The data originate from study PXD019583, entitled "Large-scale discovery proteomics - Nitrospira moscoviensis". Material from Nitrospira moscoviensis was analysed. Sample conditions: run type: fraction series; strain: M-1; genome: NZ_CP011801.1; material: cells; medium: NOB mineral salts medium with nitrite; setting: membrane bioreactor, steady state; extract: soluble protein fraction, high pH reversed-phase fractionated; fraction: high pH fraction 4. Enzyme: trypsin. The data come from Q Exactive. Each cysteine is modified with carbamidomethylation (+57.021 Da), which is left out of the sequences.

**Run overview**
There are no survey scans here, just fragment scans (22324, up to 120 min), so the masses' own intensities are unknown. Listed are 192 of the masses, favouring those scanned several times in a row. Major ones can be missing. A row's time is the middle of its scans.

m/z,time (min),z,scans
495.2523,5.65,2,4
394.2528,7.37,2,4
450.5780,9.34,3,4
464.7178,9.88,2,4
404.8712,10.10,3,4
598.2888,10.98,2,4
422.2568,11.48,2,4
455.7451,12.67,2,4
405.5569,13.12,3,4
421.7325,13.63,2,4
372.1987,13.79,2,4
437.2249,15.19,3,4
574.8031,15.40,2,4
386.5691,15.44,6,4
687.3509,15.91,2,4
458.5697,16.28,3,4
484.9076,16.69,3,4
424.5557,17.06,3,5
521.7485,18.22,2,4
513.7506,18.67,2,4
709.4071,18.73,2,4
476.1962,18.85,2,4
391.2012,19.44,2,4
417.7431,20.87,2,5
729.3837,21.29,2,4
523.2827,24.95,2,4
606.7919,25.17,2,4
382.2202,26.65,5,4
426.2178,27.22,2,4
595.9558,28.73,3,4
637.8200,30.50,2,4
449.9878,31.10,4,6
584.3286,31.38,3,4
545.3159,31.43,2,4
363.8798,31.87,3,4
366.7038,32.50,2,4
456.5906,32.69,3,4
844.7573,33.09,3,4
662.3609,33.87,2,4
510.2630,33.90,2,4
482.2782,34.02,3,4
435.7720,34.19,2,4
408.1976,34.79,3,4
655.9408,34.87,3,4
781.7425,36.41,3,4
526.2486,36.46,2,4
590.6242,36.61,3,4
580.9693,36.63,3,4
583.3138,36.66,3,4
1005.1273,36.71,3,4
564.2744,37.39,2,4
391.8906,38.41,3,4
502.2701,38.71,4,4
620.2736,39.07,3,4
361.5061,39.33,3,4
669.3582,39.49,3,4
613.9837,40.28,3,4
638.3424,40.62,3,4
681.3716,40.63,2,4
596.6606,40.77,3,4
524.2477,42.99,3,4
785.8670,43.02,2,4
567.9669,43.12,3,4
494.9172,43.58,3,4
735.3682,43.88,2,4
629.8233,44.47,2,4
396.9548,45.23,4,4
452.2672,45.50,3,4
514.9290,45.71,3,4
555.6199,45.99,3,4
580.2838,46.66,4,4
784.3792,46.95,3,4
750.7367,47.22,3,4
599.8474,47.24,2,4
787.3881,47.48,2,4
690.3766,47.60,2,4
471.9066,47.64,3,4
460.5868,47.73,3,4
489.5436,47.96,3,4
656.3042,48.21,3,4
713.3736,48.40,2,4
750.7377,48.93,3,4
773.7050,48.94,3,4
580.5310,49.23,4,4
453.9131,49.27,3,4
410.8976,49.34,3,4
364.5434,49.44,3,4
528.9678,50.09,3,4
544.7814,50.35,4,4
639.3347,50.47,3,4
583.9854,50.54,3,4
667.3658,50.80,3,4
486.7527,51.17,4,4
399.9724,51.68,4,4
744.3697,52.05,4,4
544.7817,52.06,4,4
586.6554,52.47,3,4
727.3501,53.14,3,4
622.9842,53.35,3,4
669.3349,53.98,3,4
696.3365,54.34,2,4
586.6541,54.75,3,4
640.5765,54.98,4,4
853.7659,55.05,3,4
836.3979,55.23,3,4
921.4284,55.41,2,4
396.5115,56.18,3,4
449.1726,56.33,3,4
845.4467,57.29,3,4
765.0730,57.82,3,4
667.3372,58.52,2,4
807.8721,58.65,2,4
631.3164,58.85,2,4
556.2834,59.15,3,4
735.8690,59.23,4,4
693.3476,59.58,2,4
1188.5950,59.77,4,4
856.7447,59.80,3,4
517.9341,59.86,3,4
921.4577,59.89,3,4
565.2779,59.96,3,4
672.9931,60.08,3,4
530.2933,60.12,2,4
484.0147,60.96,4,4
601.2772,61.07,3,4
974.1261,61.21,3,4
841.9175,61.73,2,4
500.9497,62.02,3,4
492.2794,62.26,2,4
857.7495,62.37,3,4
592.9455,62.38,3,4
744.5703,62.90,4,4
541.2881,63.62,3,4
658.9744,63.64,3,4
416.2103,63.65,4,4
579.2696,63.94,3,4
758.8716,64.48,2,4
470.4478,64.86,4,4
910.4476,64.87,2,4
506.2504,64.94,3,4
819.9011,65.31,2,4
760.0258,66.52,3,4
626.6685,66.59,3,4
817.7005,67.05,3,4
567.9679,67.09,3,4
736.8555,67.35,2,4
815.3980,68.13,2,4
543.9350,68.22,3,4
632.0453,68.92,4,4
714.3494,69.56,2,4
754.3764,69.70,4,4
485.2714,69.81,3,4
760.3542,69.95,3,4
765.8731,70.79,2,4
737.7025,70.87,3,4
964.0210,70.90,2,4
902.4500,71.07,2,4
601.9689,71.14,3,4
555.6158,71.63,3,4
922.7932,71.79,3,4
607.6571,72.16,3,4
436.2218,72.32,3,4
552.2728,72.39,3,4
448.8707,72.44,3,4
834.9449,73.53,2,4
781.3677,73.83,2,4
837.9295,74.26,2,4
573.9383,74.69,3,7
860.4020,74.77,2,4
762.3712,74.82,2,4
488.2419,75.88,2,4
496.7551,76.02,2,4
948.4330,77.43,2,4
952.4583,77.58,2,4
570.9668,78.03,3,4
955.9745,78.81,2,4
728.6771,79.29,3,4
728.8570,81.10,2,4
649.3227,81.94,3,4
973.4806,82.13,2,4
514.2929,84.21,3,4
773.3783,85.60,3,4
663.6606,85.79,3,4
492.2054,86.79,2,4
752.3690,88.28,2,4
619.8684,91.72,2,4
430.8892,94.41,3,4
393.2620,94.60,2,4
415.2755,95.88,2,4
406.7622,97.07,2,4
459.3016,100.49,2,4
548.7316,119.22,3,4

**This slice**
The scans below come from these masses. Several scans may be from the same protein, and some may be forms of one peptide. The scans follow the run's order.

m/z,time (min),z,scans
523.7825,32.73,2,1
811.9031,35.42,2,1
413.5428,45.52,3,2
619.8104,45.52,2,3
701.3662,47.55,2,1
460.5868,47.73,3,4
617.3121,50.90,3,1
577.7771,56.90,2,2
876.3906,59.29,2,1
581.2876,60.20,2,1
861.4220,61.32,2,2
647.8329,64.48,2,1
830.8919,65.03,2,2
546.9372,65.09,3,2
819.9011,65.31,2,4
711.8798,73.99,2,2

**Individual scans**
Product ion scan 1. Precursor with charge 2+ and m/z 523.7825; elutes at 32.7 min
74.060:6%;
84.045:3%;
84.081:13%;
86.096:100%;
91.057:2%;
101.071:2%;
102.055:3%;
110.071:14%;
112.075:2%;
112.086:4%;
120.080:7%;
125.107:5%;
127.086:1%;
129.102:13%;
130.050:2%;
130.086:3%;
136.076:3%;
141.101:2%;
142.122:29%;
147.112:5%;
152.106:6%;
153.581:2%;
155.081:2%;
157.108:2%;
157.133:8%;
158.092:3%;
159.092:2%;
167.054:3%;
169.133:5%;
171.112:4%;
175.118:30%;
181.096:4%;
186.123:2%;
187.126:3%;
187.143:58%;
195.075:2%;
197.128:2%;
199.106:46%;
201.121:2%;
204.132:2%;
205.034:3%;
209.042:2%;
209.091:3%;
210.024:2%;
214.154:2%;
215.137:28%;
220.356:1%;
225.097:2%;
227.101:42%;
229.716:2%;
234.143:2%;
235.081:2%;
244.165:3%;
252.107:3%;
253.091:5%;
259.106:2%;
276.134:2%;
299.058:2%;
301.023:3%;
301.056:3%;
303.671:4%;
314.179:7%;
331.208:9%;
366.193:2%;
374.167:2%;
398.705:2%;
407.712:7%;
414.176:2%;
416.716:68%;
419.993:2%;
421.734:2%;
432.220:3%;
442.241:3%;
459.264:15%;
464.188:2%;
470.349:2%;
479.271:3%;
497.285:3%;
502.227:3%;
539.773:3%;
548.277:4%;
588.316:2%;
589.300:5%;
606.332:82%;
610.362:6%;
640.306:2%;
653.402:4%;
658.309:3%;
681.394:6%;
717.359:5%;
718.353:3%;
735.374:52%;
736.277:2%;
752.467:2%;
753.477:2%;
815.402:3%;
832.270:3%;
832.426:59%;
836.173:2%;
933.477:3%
What each peak is:
mz,ion
74.06,imm(T)
84.05,imm(E-H2O)
86.10,imm(L/I)
101.07,imm(Q)
102.06,imm(E)
112.09,imm(R-NH3)
120.08,imm(F)
157.11,y1-H2O
158.09,y1-NH3
171.11,int. TP-CO
175.12,y1
181.10,int. TP-H2O
187.14,a2
197.13,b2-H2O
199.11,int. TP
209.09,int. PE-H2O
215.14,b2
227.10,int. PE
276.13,int. FQ
303.67,y4^2+
314.18,y2-NH3
331.21,y2
374.17,int. PEF
407.71,y6-H2O^2+
416.72,y6^2+
432.22,int. FQK(+27.99)
442.24,y3-NH3
459.26,y3
502.23,int. PEFQ
589.30,y4-NH3
606.33,y4
717.36,y5-H2O
718.35,y5-NH3
735.37,y5
815.40,y6-NH3
832.43,y6
933.48,y7
Proposed peptides:
- ITPEFQK(+27.99)R: probable, 90%

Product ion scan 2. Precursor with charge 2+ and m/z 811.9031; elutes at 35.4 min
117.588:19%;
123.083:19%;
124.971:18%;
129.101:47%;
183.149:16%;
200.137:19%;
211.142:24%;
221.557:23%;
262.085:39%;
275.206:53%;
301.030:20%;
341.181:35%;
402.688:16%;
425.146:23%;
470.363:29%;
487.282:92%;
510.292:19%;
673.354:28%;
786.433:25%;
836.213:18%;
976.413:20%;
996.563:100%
What each peak is:
mz,ion
129.10,y1-H2O
183.15,int. PI-CO
211.14,int. PI
262.09,int. M(+15.99)N
275.21,y2
341.18,int. PDK
425.15,int. M(+15.99)NY
487.28,y4
510.29,int. PIIAD
673.35,y6
786.43,y7
996.56,y9
Proposed peptides:
- TTM(+15.99)NYPIIADPDKK: probable, 90%

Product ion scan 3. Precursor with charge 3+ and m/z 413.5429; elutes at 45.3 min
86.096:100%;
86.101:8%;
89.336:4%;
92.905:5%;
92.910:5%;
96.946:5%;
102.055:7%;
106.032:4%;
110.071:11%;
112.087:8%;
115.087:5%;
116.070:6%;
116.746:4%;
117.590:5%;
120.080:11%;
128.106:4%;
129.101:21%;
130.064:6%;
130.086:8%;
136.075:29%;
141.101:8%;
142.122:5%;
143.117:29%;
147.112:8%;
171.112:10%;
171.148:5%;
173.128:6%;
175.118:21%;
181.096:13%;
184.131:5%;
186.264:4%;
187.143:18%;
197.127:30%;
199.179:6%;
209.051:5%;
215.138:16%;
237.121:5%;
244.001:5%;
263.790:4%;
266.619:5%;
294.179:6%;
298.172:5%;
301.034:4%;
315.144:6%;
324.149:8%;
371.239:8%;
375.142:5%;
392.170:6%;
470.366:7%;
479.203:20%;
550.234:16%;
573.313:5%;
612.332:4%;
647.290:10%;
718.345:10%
What each peak is:
mz,ion
86.10,imm(L/I)
112.09,imm(R-NH3)
136.08,imm(Y)
175.12,y1
187.14,a2
197.13,b2-H2O
215.14,b2
266.62,y5-H2O^2+
315.14,y6-H2O^2+
324.15,y6^2+
375.14,y3-NH3
392.17,y3
479.20,y4
550.23,y5
647.29,y6
Proposed peptides:
- LTLTYPASCGR: secure, 99%

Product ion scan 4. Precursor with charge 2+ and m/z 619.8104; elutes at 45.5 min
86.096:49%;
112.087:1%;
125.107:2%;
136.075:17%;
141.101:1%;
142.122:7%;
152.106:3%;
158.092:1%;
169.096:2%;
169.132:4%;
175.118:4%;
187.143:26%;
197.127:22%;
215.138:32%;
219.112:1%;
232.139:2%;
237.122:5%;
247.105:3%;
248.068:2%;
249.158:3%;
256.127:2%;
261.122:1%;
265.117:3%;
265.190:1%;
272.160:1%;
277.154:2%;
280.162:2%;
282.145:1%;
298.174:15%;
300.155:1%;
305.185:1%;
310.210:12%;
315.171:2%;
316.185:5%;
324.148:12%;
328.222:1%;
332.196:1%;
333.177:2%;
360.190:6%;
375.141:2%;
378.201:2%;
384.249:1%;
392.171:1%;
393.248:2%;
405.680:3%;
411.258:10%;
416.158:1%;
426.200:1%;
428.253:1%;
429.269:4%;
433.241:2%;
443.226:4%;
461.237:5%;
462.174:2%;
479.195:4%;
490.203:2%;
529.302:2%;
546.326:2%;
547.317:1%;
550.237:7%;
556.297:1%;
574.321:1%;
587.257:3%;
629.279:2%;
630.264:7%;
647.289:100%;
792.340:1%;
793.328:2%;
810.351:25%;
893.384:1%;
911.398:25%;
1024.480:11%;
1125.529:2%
The same neutral mass as scan 3, in a different charge state and at about the same time. Recurring here: that scan's b2, y1, y3, y4, y5, y6 and y6^2+.
What each peak is:
mz,ion
86.10,imm(L/I)
112.09,imm(R-NH3)
136.08,imm(Y)
141.10,int. PA-CO
158.09,y1-NH3
169.10,int. PA
175.12,y1
187.14,a2
197.13,b2-H2O
215.14,b2
232.14,y2
237.12,int. TY-CO
247.11,int. TY-H2O
248.07,int. SC
256.13,int. PAS
261.12,int. YP
265.12,int. TY
298.17,int. TLT-H2O
310.21,b3-H2O
316.19,int. TLT
324.15,y6^2+
328.22,b3
360.19,int. LTY-H2O
375.14,y3-NH3
378.20,int. LTY
392.17,y3
405.68,y7^2+
411.26,b4-H2O
416.16,int. PASC
429.27,b4
462.17,y4-NH3
479.20,y4
550.24,y5
574.32,b5-H2O
629.28,y6-H2O
630.26,y6-NH3
647.29,y6
792.34,y7-H2O
793.33,y7-NH3
810.35,y7
893.38,y8-H2O
911.40,y8
1024.48,y9
1125.53,y10
Proposed peptides:
- LTLTYPASCGR: secure, 99%

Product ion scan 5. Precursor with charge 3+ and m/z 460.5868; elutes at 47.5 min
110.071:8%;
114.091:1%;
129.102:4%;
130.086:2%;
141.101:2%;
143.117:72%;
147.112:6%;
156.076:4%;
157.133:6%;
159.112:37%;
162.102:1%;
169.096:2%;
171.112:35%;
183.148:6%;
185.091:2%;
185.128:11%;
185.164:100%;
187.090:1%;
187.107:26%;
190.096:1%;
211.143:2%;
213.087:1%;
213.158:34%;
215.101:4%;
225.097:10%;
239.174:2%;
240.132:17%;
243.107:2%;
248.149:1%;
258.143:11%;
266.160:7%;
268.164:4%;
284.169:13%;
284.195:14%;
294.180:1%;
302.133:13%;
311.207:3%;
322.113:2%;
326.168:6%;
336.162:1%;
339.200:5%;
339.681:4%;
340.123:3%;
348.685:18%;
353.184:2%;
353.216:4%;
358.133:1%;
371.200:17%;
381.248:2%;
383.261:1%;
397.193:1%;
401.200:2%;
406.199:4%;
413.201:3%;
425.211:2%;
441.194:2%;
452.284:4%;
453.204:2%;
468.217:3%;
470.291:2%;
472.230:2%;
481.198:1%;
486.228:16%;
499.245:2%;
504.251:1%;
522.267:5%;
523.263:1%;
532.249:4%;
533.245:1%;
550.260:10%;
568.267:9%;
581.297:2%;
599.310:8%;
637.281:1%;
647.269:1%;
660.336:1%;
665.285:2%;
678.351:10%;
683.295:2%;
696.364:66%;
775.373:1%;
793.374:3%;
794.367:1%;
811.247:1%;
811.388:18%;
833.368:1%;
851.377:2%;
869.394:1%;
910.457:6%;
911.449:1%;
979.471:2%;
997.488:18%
What each peak is:
mz,ion
110.07,imm(H)
129.10,y1-H2O
130.09,y1-NH3
143.12,int. AV-CO
147.11,y1
157.13,int. IA-CO
159.11,int. VS-CO
169.10,int. VS-H2O
171.11,int. AV
183.15,int. PL-CO
185.09,int. DP-CO
185.13,int. IA
185.16,a2
187.11,int. VS
211.14,int. PL
213.09,int. DP
213.16,b2
215.10,int. VD
225.10,int. SH
240.13,int. AVS-H2O
258.14,int. AVS
266.16,y2-H2O
284.17,y2
284.20,b3
302.13,int. SVD
322.11,int. DSH-H2O
326.17,int. DPL
339.68,y6-H2O^2+
340.12,int. DSH
348.69,y6^2+
371.20,y3
383.26,b4
397.19,y7-H2O^2+
401.20,int. VSVD
406.20,y7^2+
413.20,int. PLDS
441.19,int. DPLD
452.28,b5-H2O
453.20,int. LDSH
468.22,y4-H2O
470.29,b5
486.23,y4
499.25,y9^2+
550.26,int. PLDSH
581.30,y5-H2O
599.31,y5
678.35,y6-H2O
696.36,y6
793.37,y7-H2O
794.37,y7-NH3
811.39,y7
910.46,y8
979.47,y9-H2O
997.49,y9
Proposed peptides:
- VIAVSVDPLDSHK: secure, 99%

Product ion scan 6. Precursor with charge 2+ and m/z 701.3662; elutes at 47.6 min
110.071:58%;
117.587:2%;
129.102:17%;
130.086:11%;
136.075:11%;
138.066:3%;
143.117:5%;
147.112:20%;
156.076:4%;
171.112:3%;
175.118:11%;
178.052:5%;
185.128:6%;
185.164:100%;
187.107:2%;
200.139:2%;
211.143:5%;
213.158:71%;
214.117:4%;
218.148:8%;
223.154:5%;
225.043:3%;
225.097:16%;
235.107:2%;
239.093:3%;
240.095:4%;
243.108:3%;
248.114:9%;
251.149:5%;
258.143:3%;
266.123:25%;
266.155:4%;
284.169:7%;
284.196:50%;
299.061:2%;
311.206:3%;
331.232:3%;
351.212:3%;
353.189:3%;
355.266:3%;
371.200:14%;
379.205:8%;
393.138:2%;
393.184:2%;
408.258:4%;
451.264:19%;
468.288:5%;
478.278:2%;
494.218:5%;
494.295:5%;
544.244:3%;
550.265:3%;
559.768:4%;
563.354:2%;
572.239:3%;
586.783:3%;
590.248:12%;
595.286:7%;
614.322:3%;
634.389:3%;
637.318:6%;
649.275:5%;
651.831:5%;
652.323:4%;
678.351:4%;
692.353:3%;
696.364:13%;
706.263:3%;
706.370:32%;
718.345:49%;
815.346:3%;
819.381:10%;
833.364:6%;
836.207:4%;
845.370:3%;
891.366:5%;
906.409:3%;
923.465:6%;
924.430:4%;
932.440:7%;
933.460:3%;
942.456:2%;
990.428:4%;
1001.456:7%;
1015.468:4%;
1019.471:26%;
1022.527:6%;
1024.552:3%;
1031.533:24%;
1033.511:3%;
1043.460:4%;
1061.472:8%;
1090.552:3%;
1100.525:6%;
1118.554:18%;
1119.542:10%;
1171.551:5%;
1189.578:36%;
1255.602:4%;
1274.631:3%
Against scan 5, the neutral mass is about 21.98 Da heavier. Recurring here: that scan's b2, b3, y1, y2, y3 and y6. Shifted by that mass: scan 5's y7 to 833.36, y8 to 932.44, y9 to 1019.47.
What each peak is:
mz,ion
110.07,imm(H)
129.10,y1-H2O
130.09,y1-NH3
143.12,int. AV-CO
147.11,y1
171.11,int. AV
185.13,int. IA
185.16,a2
187.11,int. VS
211.14,int. PL
213.16,b2
225.10,int. SH
258.14,int. AVS
284.17,y2
284.20,b3
353.19,y3-H2O
371.20,y3
559.77,y10^2+
586.78,y11-NH3^2+
595.29,y11^2+
651.83,y12^2+
678.35,y6-H2O
692.35,prec-H2O^2+
696.36,y6
706.37,b7
833.36,y7
932.44,y8
1001.46,y9-H2O
1019.47,y9
1031.53,b10
1100.53,y10-H2O
1118.55,b11
1171.55,y11-H2O
1189.58,y11
Proposed peptides:
- VIAVSVDPLDSHK plus a sodium ion in place of a proton (+21.982 Da), site not determined: probable, 90%

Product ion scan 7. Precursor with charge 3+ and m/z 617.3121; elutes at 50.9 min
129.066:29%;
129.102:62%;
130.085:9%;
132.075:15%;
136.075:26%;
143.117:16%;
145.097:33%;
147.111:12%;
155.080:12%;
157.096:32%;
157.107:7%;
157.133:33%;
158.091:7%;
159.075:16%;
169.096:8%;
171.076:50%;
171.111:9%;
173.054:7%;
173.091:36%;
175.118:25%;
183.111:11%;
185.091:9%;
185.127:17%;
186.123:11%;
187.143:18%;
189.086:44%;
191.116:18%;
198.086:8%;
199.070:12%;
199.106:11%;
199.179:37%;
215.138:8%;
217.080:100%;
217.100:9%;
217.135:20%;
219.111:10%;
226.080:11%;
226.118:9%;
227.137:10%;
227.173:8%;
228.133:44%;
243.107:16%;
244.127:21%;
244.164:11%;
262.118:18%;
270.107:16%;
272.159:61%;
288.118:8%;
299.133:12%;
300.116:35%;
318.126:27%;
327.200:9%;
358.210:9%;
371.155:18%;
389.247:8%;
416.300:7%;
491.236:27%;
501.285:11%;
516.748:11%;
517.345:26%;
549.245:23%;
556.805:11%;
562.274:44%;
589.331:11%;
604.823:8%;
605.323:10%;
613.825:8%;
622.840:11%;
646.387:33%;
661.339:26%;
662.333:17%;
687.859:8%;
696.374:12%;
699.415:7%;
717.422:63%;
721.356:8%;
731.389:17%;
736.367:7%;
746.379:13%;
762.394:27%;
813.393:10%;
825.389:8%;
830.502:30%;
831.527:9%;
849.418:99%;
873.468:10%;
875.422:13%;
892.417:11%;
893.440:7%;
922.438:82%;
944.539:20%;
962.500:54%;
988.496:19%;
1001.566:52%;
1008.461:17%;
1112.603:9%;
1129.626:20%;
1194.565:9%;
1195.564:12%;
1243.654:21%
What each peak is:
mz,ion
129.10,y1-H2O
130.09,y1-NH3
147.11,y1
189.09,a2
199.07,b2-H2O
217.08,b2
226.12,int. TAA-H2O
244.13,int. TAA
270.11,int. DTA-H2O
288.12,int. DTA
300.12,b3-H2O
318.13,b3
371.16,b4-H2O
416.30,y3
501.29,y9^2+
517.35,y4
556.81,y10-NH3^2+
613.83,y11-NH3^2+
646.39,y5
699.42,y6-H2O
717.42,y6
731.39,y13^2+
830.50,y7
944.54,y8
1001.57,y9
1112.60,y10-NH3
1129.63,y10
1243.65,y11
Proposed peptides:
- TDTAAFNQGNLAETLRK: secure, 99%

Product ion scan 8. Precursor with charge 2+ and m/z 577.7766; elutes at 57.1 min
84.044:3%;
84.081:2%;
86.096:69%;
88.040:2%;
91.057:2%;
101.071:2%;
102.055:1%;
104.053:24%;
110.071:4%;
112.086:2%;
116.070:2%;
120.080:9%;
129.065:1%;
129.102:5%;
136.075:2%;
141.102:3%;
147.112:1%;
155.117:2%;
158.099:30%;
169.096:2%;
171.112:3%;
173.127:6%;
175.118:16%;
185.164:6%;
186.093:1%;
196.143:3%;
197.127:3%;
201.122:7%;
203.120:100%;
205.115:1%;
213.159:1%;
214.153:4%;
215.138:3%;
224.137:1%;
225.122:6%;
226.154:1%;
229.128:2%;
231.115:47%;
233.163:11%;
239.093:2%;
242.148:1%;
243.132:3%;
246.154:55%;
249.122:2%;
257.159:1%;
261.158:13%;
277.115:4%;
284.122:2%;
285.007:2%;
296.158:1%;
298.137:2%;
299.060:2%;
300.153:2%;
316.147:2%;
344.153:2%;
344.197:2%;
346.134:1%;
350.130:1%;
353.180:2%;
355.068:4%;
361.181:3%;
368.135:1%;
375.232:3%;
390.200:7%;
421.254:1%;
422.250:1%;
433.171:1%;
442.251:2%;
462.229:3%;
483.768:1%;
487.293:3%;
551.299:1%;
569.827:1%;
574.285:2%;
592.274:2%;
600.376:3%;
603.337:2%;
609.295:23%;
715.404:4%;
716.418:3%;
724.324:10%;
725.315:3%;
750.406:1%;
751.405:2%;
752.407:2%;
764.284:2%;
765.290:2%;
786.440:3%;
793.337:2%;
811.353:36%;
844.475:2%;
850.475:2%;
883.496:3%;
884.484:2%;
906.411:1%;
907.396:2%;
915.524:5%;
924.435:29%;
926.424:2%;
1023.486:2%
What each peak is:
mz,ion
86.10,imm(L/I)
88.04,imm(D)
104.05,imm(M)
112.09,imm(R-NH3)
120.08,imm(F)
173.13,int. IS-CO
175.12,y1
185.16,int. VI-CO
201.12,int. IS
203.12,a2
213.16,int. VI
229.13,y2-NH3
231.12,b2
246.15,y2
249.12,int. FT
298.14,int. ISD-H2O
316.15,int. ISD
344.15,y3-NH3
344.20,b3
350.13,int. SDF
361.18,y3
462.23,y4
592.27,y5-NH3
609.30,y5
724.32,y6
793.34,y7-H2O
811.35,y7
924.44,y8
Proposed peptides:
- MVISDFTDAR: secure, 99%

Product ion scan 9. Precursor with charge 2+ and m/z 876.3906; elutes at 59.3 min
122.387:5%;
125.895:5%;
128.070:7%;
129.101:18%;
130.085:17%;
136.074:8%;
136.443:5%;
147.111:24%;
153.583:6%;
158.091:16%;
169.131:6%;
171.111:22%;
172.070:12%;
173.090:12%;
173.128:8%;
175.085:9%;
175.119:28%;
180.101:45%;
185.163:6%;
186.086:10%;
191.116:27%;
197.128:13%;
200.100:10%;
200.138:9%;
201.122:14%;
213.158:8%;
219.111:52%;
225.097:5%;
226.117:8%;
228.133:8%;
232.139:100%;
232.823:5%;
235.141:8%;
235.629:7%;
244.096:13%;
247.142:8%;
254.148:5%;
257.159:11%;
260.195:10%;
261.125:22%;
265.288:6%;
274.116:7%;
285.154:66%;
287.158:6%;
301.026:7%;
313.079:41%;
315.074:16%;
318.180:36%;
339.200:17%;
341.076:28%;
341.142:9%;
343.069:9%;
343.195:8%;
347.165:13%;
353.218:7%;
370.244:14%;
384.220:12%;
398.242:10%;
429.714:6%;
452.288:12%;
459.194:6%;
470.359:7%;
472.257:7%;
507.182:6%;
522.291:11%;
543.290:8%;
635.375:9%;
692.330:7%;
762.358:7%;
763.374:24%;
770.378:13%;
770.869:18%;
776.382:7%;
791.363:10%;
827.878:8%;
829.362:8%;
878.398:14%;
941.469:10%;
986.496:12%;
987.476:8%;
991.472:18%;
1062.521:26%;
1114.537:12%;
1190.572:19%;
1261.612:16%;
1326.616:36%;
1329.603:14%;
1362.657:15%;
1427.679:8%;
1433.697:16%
What each peak is: none made
Proposed peptides: unassigned
Part of the spectrum fits: AFVATAQALDAEMKER (2+), giving y1 175.12, b2 219.11, b3 318.18, y6 763.37, y7 878.40, y9 1062.52, y11 1261.61, y13 1433.70

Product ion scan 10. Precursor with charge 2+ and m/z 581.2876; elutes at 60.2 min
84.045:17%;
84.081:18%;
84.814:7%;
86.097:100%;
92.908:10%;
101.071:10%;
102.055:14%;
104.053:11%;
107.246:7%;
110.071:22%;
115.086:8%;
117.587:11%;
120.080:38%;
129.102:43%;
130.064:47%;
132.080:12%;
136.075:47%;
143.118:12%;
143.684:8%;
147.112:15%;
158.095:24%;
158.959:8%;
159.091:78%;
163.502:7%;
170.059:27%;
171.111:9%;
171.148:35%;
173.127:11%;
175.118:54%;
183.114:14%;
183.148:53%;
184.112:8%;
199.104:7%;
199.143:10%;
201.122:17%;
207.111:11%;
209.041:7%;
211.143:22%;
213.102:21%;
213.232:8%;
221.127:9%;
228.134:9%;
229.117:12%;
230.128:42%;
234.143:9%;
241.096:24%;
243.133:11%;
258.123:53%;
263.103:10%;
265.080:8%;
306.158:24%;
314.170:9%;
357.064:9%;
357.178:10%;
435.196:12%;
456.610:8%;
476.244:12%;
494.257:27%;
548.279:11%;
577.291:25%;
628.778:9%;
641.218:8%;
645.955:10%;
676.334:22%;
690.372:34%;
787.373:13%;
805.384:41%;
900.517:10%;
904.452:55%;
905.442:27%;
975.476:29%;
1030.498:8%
What each peak is:
mz,ion
84.05,imm(E-H2O)
86.10,imm(L/I)
101.07,imm(Q)
102.06,imm(E)
104.05,imm(M)
158.10,y1-NH3
159.09,imm(W)
175.12,y1
230.13,a2
258.12,b2
306.16,y2
357.18,int. VEQ
435.20,y3
548.28,y4
676.33,y5
787.37,y6-H2O
805.38,y6
904.45,y7
975.48,y8
Proposed peptides:
- WAVEQIEMR: secure, 99%

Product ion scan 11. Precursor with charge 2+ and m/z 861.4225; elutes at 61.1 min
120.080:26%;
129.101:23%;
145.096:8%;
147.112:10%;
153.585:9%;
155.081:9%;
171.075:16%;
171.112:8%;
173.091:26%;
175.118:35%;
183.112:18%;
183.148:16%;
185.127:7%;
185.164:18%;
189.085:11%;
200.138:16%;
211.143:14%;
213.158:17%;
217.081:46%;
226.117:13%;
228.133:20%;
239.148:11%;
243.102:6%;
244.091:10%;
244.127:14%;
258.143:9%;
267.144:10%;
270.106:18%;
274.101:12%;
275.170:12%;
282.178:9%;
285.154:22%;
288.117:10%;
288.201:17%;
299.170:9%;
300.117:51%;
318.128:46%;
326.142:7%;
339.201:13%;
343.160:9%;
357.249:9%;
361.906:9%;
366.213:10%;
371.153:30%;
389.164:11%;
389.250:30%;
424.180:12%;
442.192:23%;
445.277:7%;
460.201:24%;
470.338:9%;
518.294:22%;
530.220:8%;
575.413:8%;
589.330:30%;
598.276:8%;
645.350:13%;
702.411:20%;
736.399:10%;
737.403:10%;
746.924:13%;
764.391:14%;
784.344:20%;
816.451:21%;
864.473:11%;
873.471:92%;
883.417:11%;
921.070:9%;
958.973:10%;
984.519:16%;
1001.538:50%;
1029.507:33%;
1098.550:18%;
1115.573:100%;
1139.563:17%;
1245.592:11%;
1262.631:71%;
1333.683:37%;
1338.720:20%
Compared with scan 7, this peptide measures about 128.08 Da lighter. Shared peaks include that scan's b2 and b3. Moved by the same mass: that scan's y5 to 518.29 (y4 here), y6 to 589.33 (y5 here), y7 to 702.41 (y6 here), y8 to 816.45 (y7 here), y9 to 873.47 (y8 here).
What each peak is:
mz,ion
120.08,imm(F)
145.10,int. TA-CO
155.08,int. TA-H2O
173.09,int. TA
175.12,y1
185.13,int. LA
189.09,a2
200.14,int. NL-CO
217.08,b2
226.12,int. TAA-H2O
228.13,int. NL
244.13,int. TAA
270.11,int. DTA-H2O
285.15,int. GNL
288.12,int. DTA
288.20,y2
299.17,int. NLA
300.12,b3-H2O
318.13,b3
371.15,b4-H2O
389.16,b4
389.25,y3
442.19,b5-H2O
460.20,b5
518.29,y4
589.33,y5
702.41,y6
816.45,y7
873.47,y8
984.52,y9-NH3
1001.54,y9
1098.55,y10-NH3
1115.57,y10
1262.63,y11
1333.68,y12
Proposed peptides:
- TDTAAFNQGNLAETLR: secure, 99%

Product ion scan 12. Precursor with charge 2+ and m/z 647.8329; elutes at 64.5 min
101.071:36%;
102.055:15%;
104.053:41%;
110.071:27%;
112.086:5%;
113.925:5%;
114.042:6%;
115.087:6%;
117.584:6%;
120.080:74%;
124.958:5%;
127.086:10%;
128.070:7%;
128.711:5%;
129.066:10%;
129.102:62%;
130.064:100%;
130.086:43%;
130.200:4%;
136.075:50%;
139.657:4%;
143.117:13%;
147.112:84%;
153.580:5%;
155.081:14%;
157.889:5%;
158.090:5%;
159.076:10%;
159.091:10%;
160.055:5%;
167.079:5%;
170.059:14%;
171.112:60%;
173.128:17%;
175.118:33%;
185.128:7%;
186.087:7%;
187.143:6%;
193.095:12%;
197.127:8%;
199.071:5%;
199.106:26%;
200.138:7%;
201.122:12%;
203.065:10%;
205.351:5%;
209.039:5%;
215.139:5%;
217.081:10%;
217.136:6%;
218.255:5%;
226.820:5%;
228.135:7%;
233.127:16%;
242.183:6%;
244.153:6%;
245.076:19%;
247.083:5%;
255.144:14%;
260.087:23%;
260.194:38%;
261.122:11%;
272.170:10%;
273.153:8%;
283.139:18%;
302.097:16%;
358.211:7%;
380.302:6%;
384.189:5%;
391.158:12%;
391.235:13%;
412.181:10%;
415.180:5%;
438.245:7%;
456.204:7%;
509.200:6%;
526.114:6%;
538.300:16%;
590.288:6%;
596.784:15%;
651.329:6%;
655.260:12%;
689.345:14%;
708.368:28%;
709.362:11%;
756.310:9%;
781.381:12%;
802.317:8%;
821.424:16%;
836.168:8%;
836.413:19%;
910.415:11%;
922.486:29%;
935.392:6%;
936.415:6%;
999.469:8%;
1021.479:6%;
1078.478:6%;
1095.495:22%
What each peak is:
mz,ion
102.06,imm(E)
112.09,imm(R-NH3)
120.08,imm(F)
158.09,y1-NH3
175.12,y1
203.07,b2
260.09,b3
456.20,b5-H2O
708.37,y6
922.49,y8
1021.48,b10
Proposed peptides:
- SDGLTIGTEFVR: secure, 99%

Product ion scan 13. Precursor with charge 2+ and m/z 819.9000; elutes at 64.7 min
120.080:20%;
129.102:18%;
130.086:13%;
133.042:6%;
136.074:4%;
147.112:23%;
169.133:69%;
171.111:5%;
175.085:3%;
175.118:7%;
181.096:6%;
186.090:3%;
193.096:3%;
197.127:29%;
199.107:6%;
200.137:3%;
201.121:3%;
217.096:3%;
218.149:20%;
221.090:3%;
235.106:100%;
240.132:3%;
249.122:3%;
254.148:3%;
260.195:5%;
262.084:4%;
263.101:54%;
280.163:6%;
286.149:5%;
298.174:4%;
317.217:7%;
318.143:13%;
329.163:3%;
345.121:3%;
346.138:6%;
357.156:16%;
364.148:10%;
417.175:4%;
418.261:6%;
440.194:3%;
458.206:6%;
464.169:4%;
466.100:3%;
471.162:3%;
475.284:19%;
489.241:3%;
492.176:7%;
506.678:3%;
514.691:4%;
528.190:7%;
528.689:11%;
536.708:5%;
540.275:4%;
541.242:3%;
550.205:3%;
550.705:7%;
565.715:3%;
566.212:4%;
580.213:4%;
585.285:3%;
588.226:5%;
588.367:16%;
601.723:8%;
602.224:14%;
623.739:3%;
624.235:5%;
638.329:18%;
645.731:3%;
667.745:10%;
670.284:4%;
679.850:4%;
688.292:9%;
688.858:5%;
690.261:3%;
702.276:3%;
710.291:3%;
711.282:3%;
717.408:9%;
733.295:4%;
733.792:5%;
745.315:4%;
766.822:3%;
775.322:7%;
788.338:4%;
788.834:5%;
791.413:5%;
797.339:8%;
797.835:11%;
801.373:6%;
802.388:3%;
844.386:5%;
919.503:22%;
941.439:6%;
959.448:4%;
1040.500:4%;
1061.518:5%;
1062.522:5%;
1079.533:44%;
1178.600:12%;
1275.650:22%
What each peak is:
mz,ion
120.08,imm(F)
129.10,y1-H2O
130.09,y1-NH3
133.04,imm(C(cam))
147.11,y1
169.13,int. PV-CO
171.11,int. LG
181.10,int. TP-H2O
197.13,int. PV
199.11,int. TP
200.14,y2-H2O
201.12,y2-NH3
218.15,y2
235.11,a2
249.12,int. FT
262.08,int. CT
263.10,b2
280.16,int. TPV-H2O
298.17,int. TPV
317.22,y3
346.14,b3-H2O
357.16,int. PVC
364.15,b3
418.26,y4
458.21,int. TPVC
475.28,y5
492.18,int. CTTE
540.28,y10^2+
588.37,y6
638.33,y12^2+
679.85,y13-H2O^2+
688.29,int. PVCTTE
688.86,y13^2+
717.41,y7
919.50,y9
1061.52,y10-H2O
1062.52,y10-H2O isotope
1079.53,y10
1178.60,y11
1275.65,y12
Proposed peptides:
- DFTPVCTTELGTVAK: secure, 99%

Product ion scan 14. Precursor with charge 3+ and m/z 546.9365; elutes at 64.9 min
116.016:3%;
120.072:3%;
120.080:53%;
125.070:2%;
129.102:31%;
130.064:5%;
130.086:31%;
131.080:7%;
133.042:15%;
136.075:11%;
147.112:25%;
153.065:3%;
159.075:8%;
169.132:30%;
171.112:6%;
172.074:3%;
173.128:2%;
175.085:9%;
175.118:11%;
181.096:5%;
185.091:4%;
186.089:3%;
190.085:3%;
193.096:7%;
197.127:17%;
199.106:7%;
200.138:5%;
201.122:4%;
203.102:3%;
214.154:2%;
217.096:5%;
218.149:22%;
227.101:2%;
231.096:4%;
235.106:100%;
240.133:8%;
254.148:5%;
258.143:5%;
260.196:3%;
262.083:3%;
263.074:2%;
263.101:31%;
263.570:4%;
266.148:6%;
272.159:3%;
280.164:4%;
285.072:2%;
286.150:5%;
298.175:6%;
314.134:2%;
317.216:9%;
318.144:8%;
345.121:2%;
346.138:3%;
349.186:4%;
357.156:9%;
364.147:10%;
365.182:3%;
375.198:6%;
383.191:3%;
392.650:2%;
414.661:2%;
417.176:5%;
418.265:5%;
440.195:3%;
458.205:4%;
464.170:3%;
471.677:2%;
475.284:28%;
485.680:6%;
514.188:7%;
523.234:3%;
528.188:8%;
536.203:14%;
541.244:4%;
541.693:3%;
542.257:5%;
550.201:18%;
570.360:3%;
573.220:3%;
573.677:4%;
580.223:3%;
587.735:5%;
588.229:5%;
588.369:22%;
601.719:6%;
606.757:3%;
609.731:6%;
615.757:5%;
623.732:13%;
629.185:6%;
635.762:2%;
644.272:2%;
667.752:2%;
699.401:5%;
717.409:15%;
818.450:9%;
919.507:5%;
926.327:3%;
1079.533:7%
The same neutral mass as scan 13, at another charge and at about the same time. The peaks in common include scan 13's y2, y3, y4, y5, y6, y7, y9 and y10.
What each peak is:
mz,ion
120.08,imm(F)
129.10,y1-H2O
130.09,y1-NH3
131.08,int. GT-CO
133.04,imm(C(cam))
147.11,y1
159.08,int. GT
169.13,int. PV-CO
171.11,int. LG
181.10,int. TP-H2O
185.09,int. TT-H2O
197.13,int. PV
199.11,int. TP
200.14,y2-H2O
201.12,y2-NH3
203.10,int. TT
218.15,y2
231.10,int. TE
235.11,a2
240.13,int. GTV-H2O
254.15,int. LGT-H2O
258.14,int. GTV
262.08,int. CT
263.10,b2
272.16,int. LGT
280.16,int. TPV-H2O
298.18,int. TPV
317.22,y3
346.14,b3-H2O
357.16,int. PVC
364.15,b3
418.27,y4
458.21,int. TPVC
475.28,y5
542.26,b5-H2O
570.36,y6-H2O
588.37,y6
699.40,y7-H2O
717.41,y7
818.45,y8
919.51,y9
1079.53,y10
Proposed peptides:
- DFTPVCTTELGTVAK: secure, 99%

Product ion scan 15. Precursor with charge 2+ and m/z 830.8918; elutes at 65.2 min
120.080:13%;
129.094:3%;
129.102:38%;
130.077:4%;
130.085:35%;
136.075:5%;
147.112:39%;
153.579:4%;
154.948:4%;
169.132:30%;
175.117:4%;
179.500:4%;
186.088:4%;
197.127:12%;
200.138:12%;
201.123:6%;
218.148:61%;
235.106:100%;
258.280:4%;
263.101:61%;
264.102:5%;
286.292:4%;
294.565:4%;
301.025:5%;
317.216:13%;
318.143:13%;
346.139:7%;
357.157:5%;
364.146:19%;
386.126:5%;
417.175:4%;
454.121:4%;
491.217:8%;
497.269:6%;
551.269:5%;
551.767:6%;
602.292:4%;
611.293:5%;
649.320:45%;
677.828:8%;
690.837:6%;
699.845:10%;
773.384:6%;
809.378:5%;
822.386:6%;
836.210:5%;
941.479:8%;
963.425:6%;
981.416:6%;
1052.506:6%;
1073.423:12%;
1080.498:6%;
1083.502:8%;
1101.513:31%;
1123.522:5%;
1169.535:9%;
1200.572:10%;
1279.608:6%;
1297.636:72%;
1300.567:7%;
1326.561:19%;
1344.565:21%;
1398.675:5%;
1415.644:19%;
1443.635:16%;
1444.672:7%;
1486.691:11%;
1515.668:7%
Compared with scan 14, this peptide measures about 21.98 Da heavier. Recurring here: that scan's b2, b3, y1, y2 and y3. Shifted by that mass: that scan's y9 to 941.48, y10 to 1101.51.
What each peak is:
mz,ion
120.08,imm(F)
129.10,y1-H2O
130.09,y1-NH3
147.11,y1
169.13,int. PV-CO
197.13,int. PV
200.14,y2-H2O
201.12,y2-NH3
218.15,y2
235.11,a2
263.10,b2
317.22,y3
346.14,b3-H2O
357.16,int. PVC
364.15,b3
649.32,y12^2+
690.84,y13-H2O^2+
699.85,y13^2+
773.38,y14^2+
822.39,prec-NH3^2+
941.48,y9
1073.42,b9
1083.50,y10-H2O
1101.51,y10
1200.57,y11
1297.64,y12
1326.56,b12-H2O
1344.57,b12
1398.68,y13
1415.64,a13
1443.64,b13
Proposed peptides:
- DFTPVCTTELGTVAK + a sodium ion in place of a proton (+21.982 Da) (site open): probable, 90%

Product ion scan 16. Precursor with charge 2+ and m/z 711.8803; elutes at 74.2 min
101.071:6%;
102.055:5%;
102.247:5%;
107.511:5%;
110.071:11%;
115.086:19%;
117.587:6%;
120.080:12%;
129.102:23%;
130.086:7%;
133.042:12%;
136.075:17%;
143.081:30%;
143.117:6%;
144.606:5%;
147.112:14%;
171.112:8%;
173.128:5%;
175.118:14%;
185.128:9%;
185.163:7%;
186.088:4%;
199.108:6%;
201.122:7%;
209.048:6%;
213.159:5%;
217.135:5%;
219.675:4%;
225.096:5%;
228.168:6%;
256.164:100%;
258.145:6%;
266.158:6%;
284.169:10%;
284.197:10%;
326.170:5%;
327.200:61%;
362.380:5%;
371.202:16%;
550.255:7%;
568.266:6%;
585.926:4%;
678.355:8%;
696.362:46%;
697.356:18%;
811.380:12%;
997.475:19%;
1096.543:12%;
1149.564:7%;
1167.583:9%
Against scan 5, this peptide measures about 43.01 Da heavier. Recurring here: scan 5's y1, y2, y3, y6, y7 and y9. Shifted by that mass: that scan's b2 to 256.16, b3 to 327.20.
What each peak is:
mz,ion
110.07,imm(H)
115.09,a1
129.10,y1-H2O
130.09,y1-NH3
143.08,b1
143.12,int. AV-CO
147.11,y1
171.11,int. AV
185.13,int. IA
225.10,int. SH
228.17,a2
256.16,b2
266.16,y2-H2O
284.17,y2
284.20,int. IAV
326.17,int. DPL
327.20,b3
371.20,y3
550.26,int. PLDSH
678.36,y6-H2O
696.36,y6
811.38,y7
997.48,y9
1096.54,y10
1149.56,y11-H2O
1167.58,y11
Proposed peptides:
- (+43.01)-VIAVSVDPLDSHK: probable, 85%

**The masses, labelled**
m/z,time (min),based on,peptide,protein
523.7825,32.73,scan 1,ITPEFQK(+27.99)R,bcp3
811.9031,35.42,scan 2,TTM(+15.99)NYPIIADPDKK,bcp3
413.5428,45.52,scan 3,LTLTYPASCGR,bcp3
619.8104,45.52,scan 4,LTLTYPASCGR,bcp3
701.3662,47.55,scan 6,"VIAVSVDPLDSHK and a sodium ion in place of a proton (+21.982 Da), position not fixed by the fragments",bcp3
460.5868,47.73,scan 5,VIAVSVDPLDSHK,bcp3
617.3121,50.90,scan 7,TDTAAFNQGNLAETLRK,Uncharacterized protein (A0A0K2GF39)
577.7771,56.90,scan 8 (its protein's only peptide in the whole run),MVISDFTDAR,Lipoprotein (A0A0K2GBP1) (rests on one peptide)
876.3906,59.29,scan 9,not assigned,-
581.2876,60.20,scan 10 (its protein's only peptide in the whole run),WAVEQIEMR,HD domain-containing protein (A0A0K2G9F1) (rests on one peptide)
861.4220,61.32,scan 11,TDTAAFNQGNLAETLR,Uncharacterized protein (A0A0K2GF39)
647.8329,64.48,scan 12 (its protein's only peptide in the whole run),SDGLTIGTEFVR,ndh (rests on one peptide)
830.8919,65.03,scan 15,"DFTPVCTTELGTVAK, carrying a sodium ion in place of a proton (+21.982 Da) at an undetermined site",bcp3
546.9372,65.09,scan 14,DFTPVCTTELGTVAK,bcp3
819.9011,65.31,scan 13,DFTPVCTTELGTVAK,bcp3
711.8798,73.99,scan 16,(+43.01)-VIAVSVDPLDSHK,bcp3

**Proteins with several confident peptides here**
- Scans 1, 2, 3, 4, 5, 6, 13, 14, 15 and 16: 5 peptides of Peroxiredoxin (bcp3, A0A0K2GCR5). These scans cover residues 40-62, 66-78, 90-103 and 135-145 of its 211 residues.
- Scans 7 and 11: 2 peptides of Uncharacterized protein (NITMOv2_3174, A0A0K2GF39). These scans cover residues 42-58 of its 89 residues.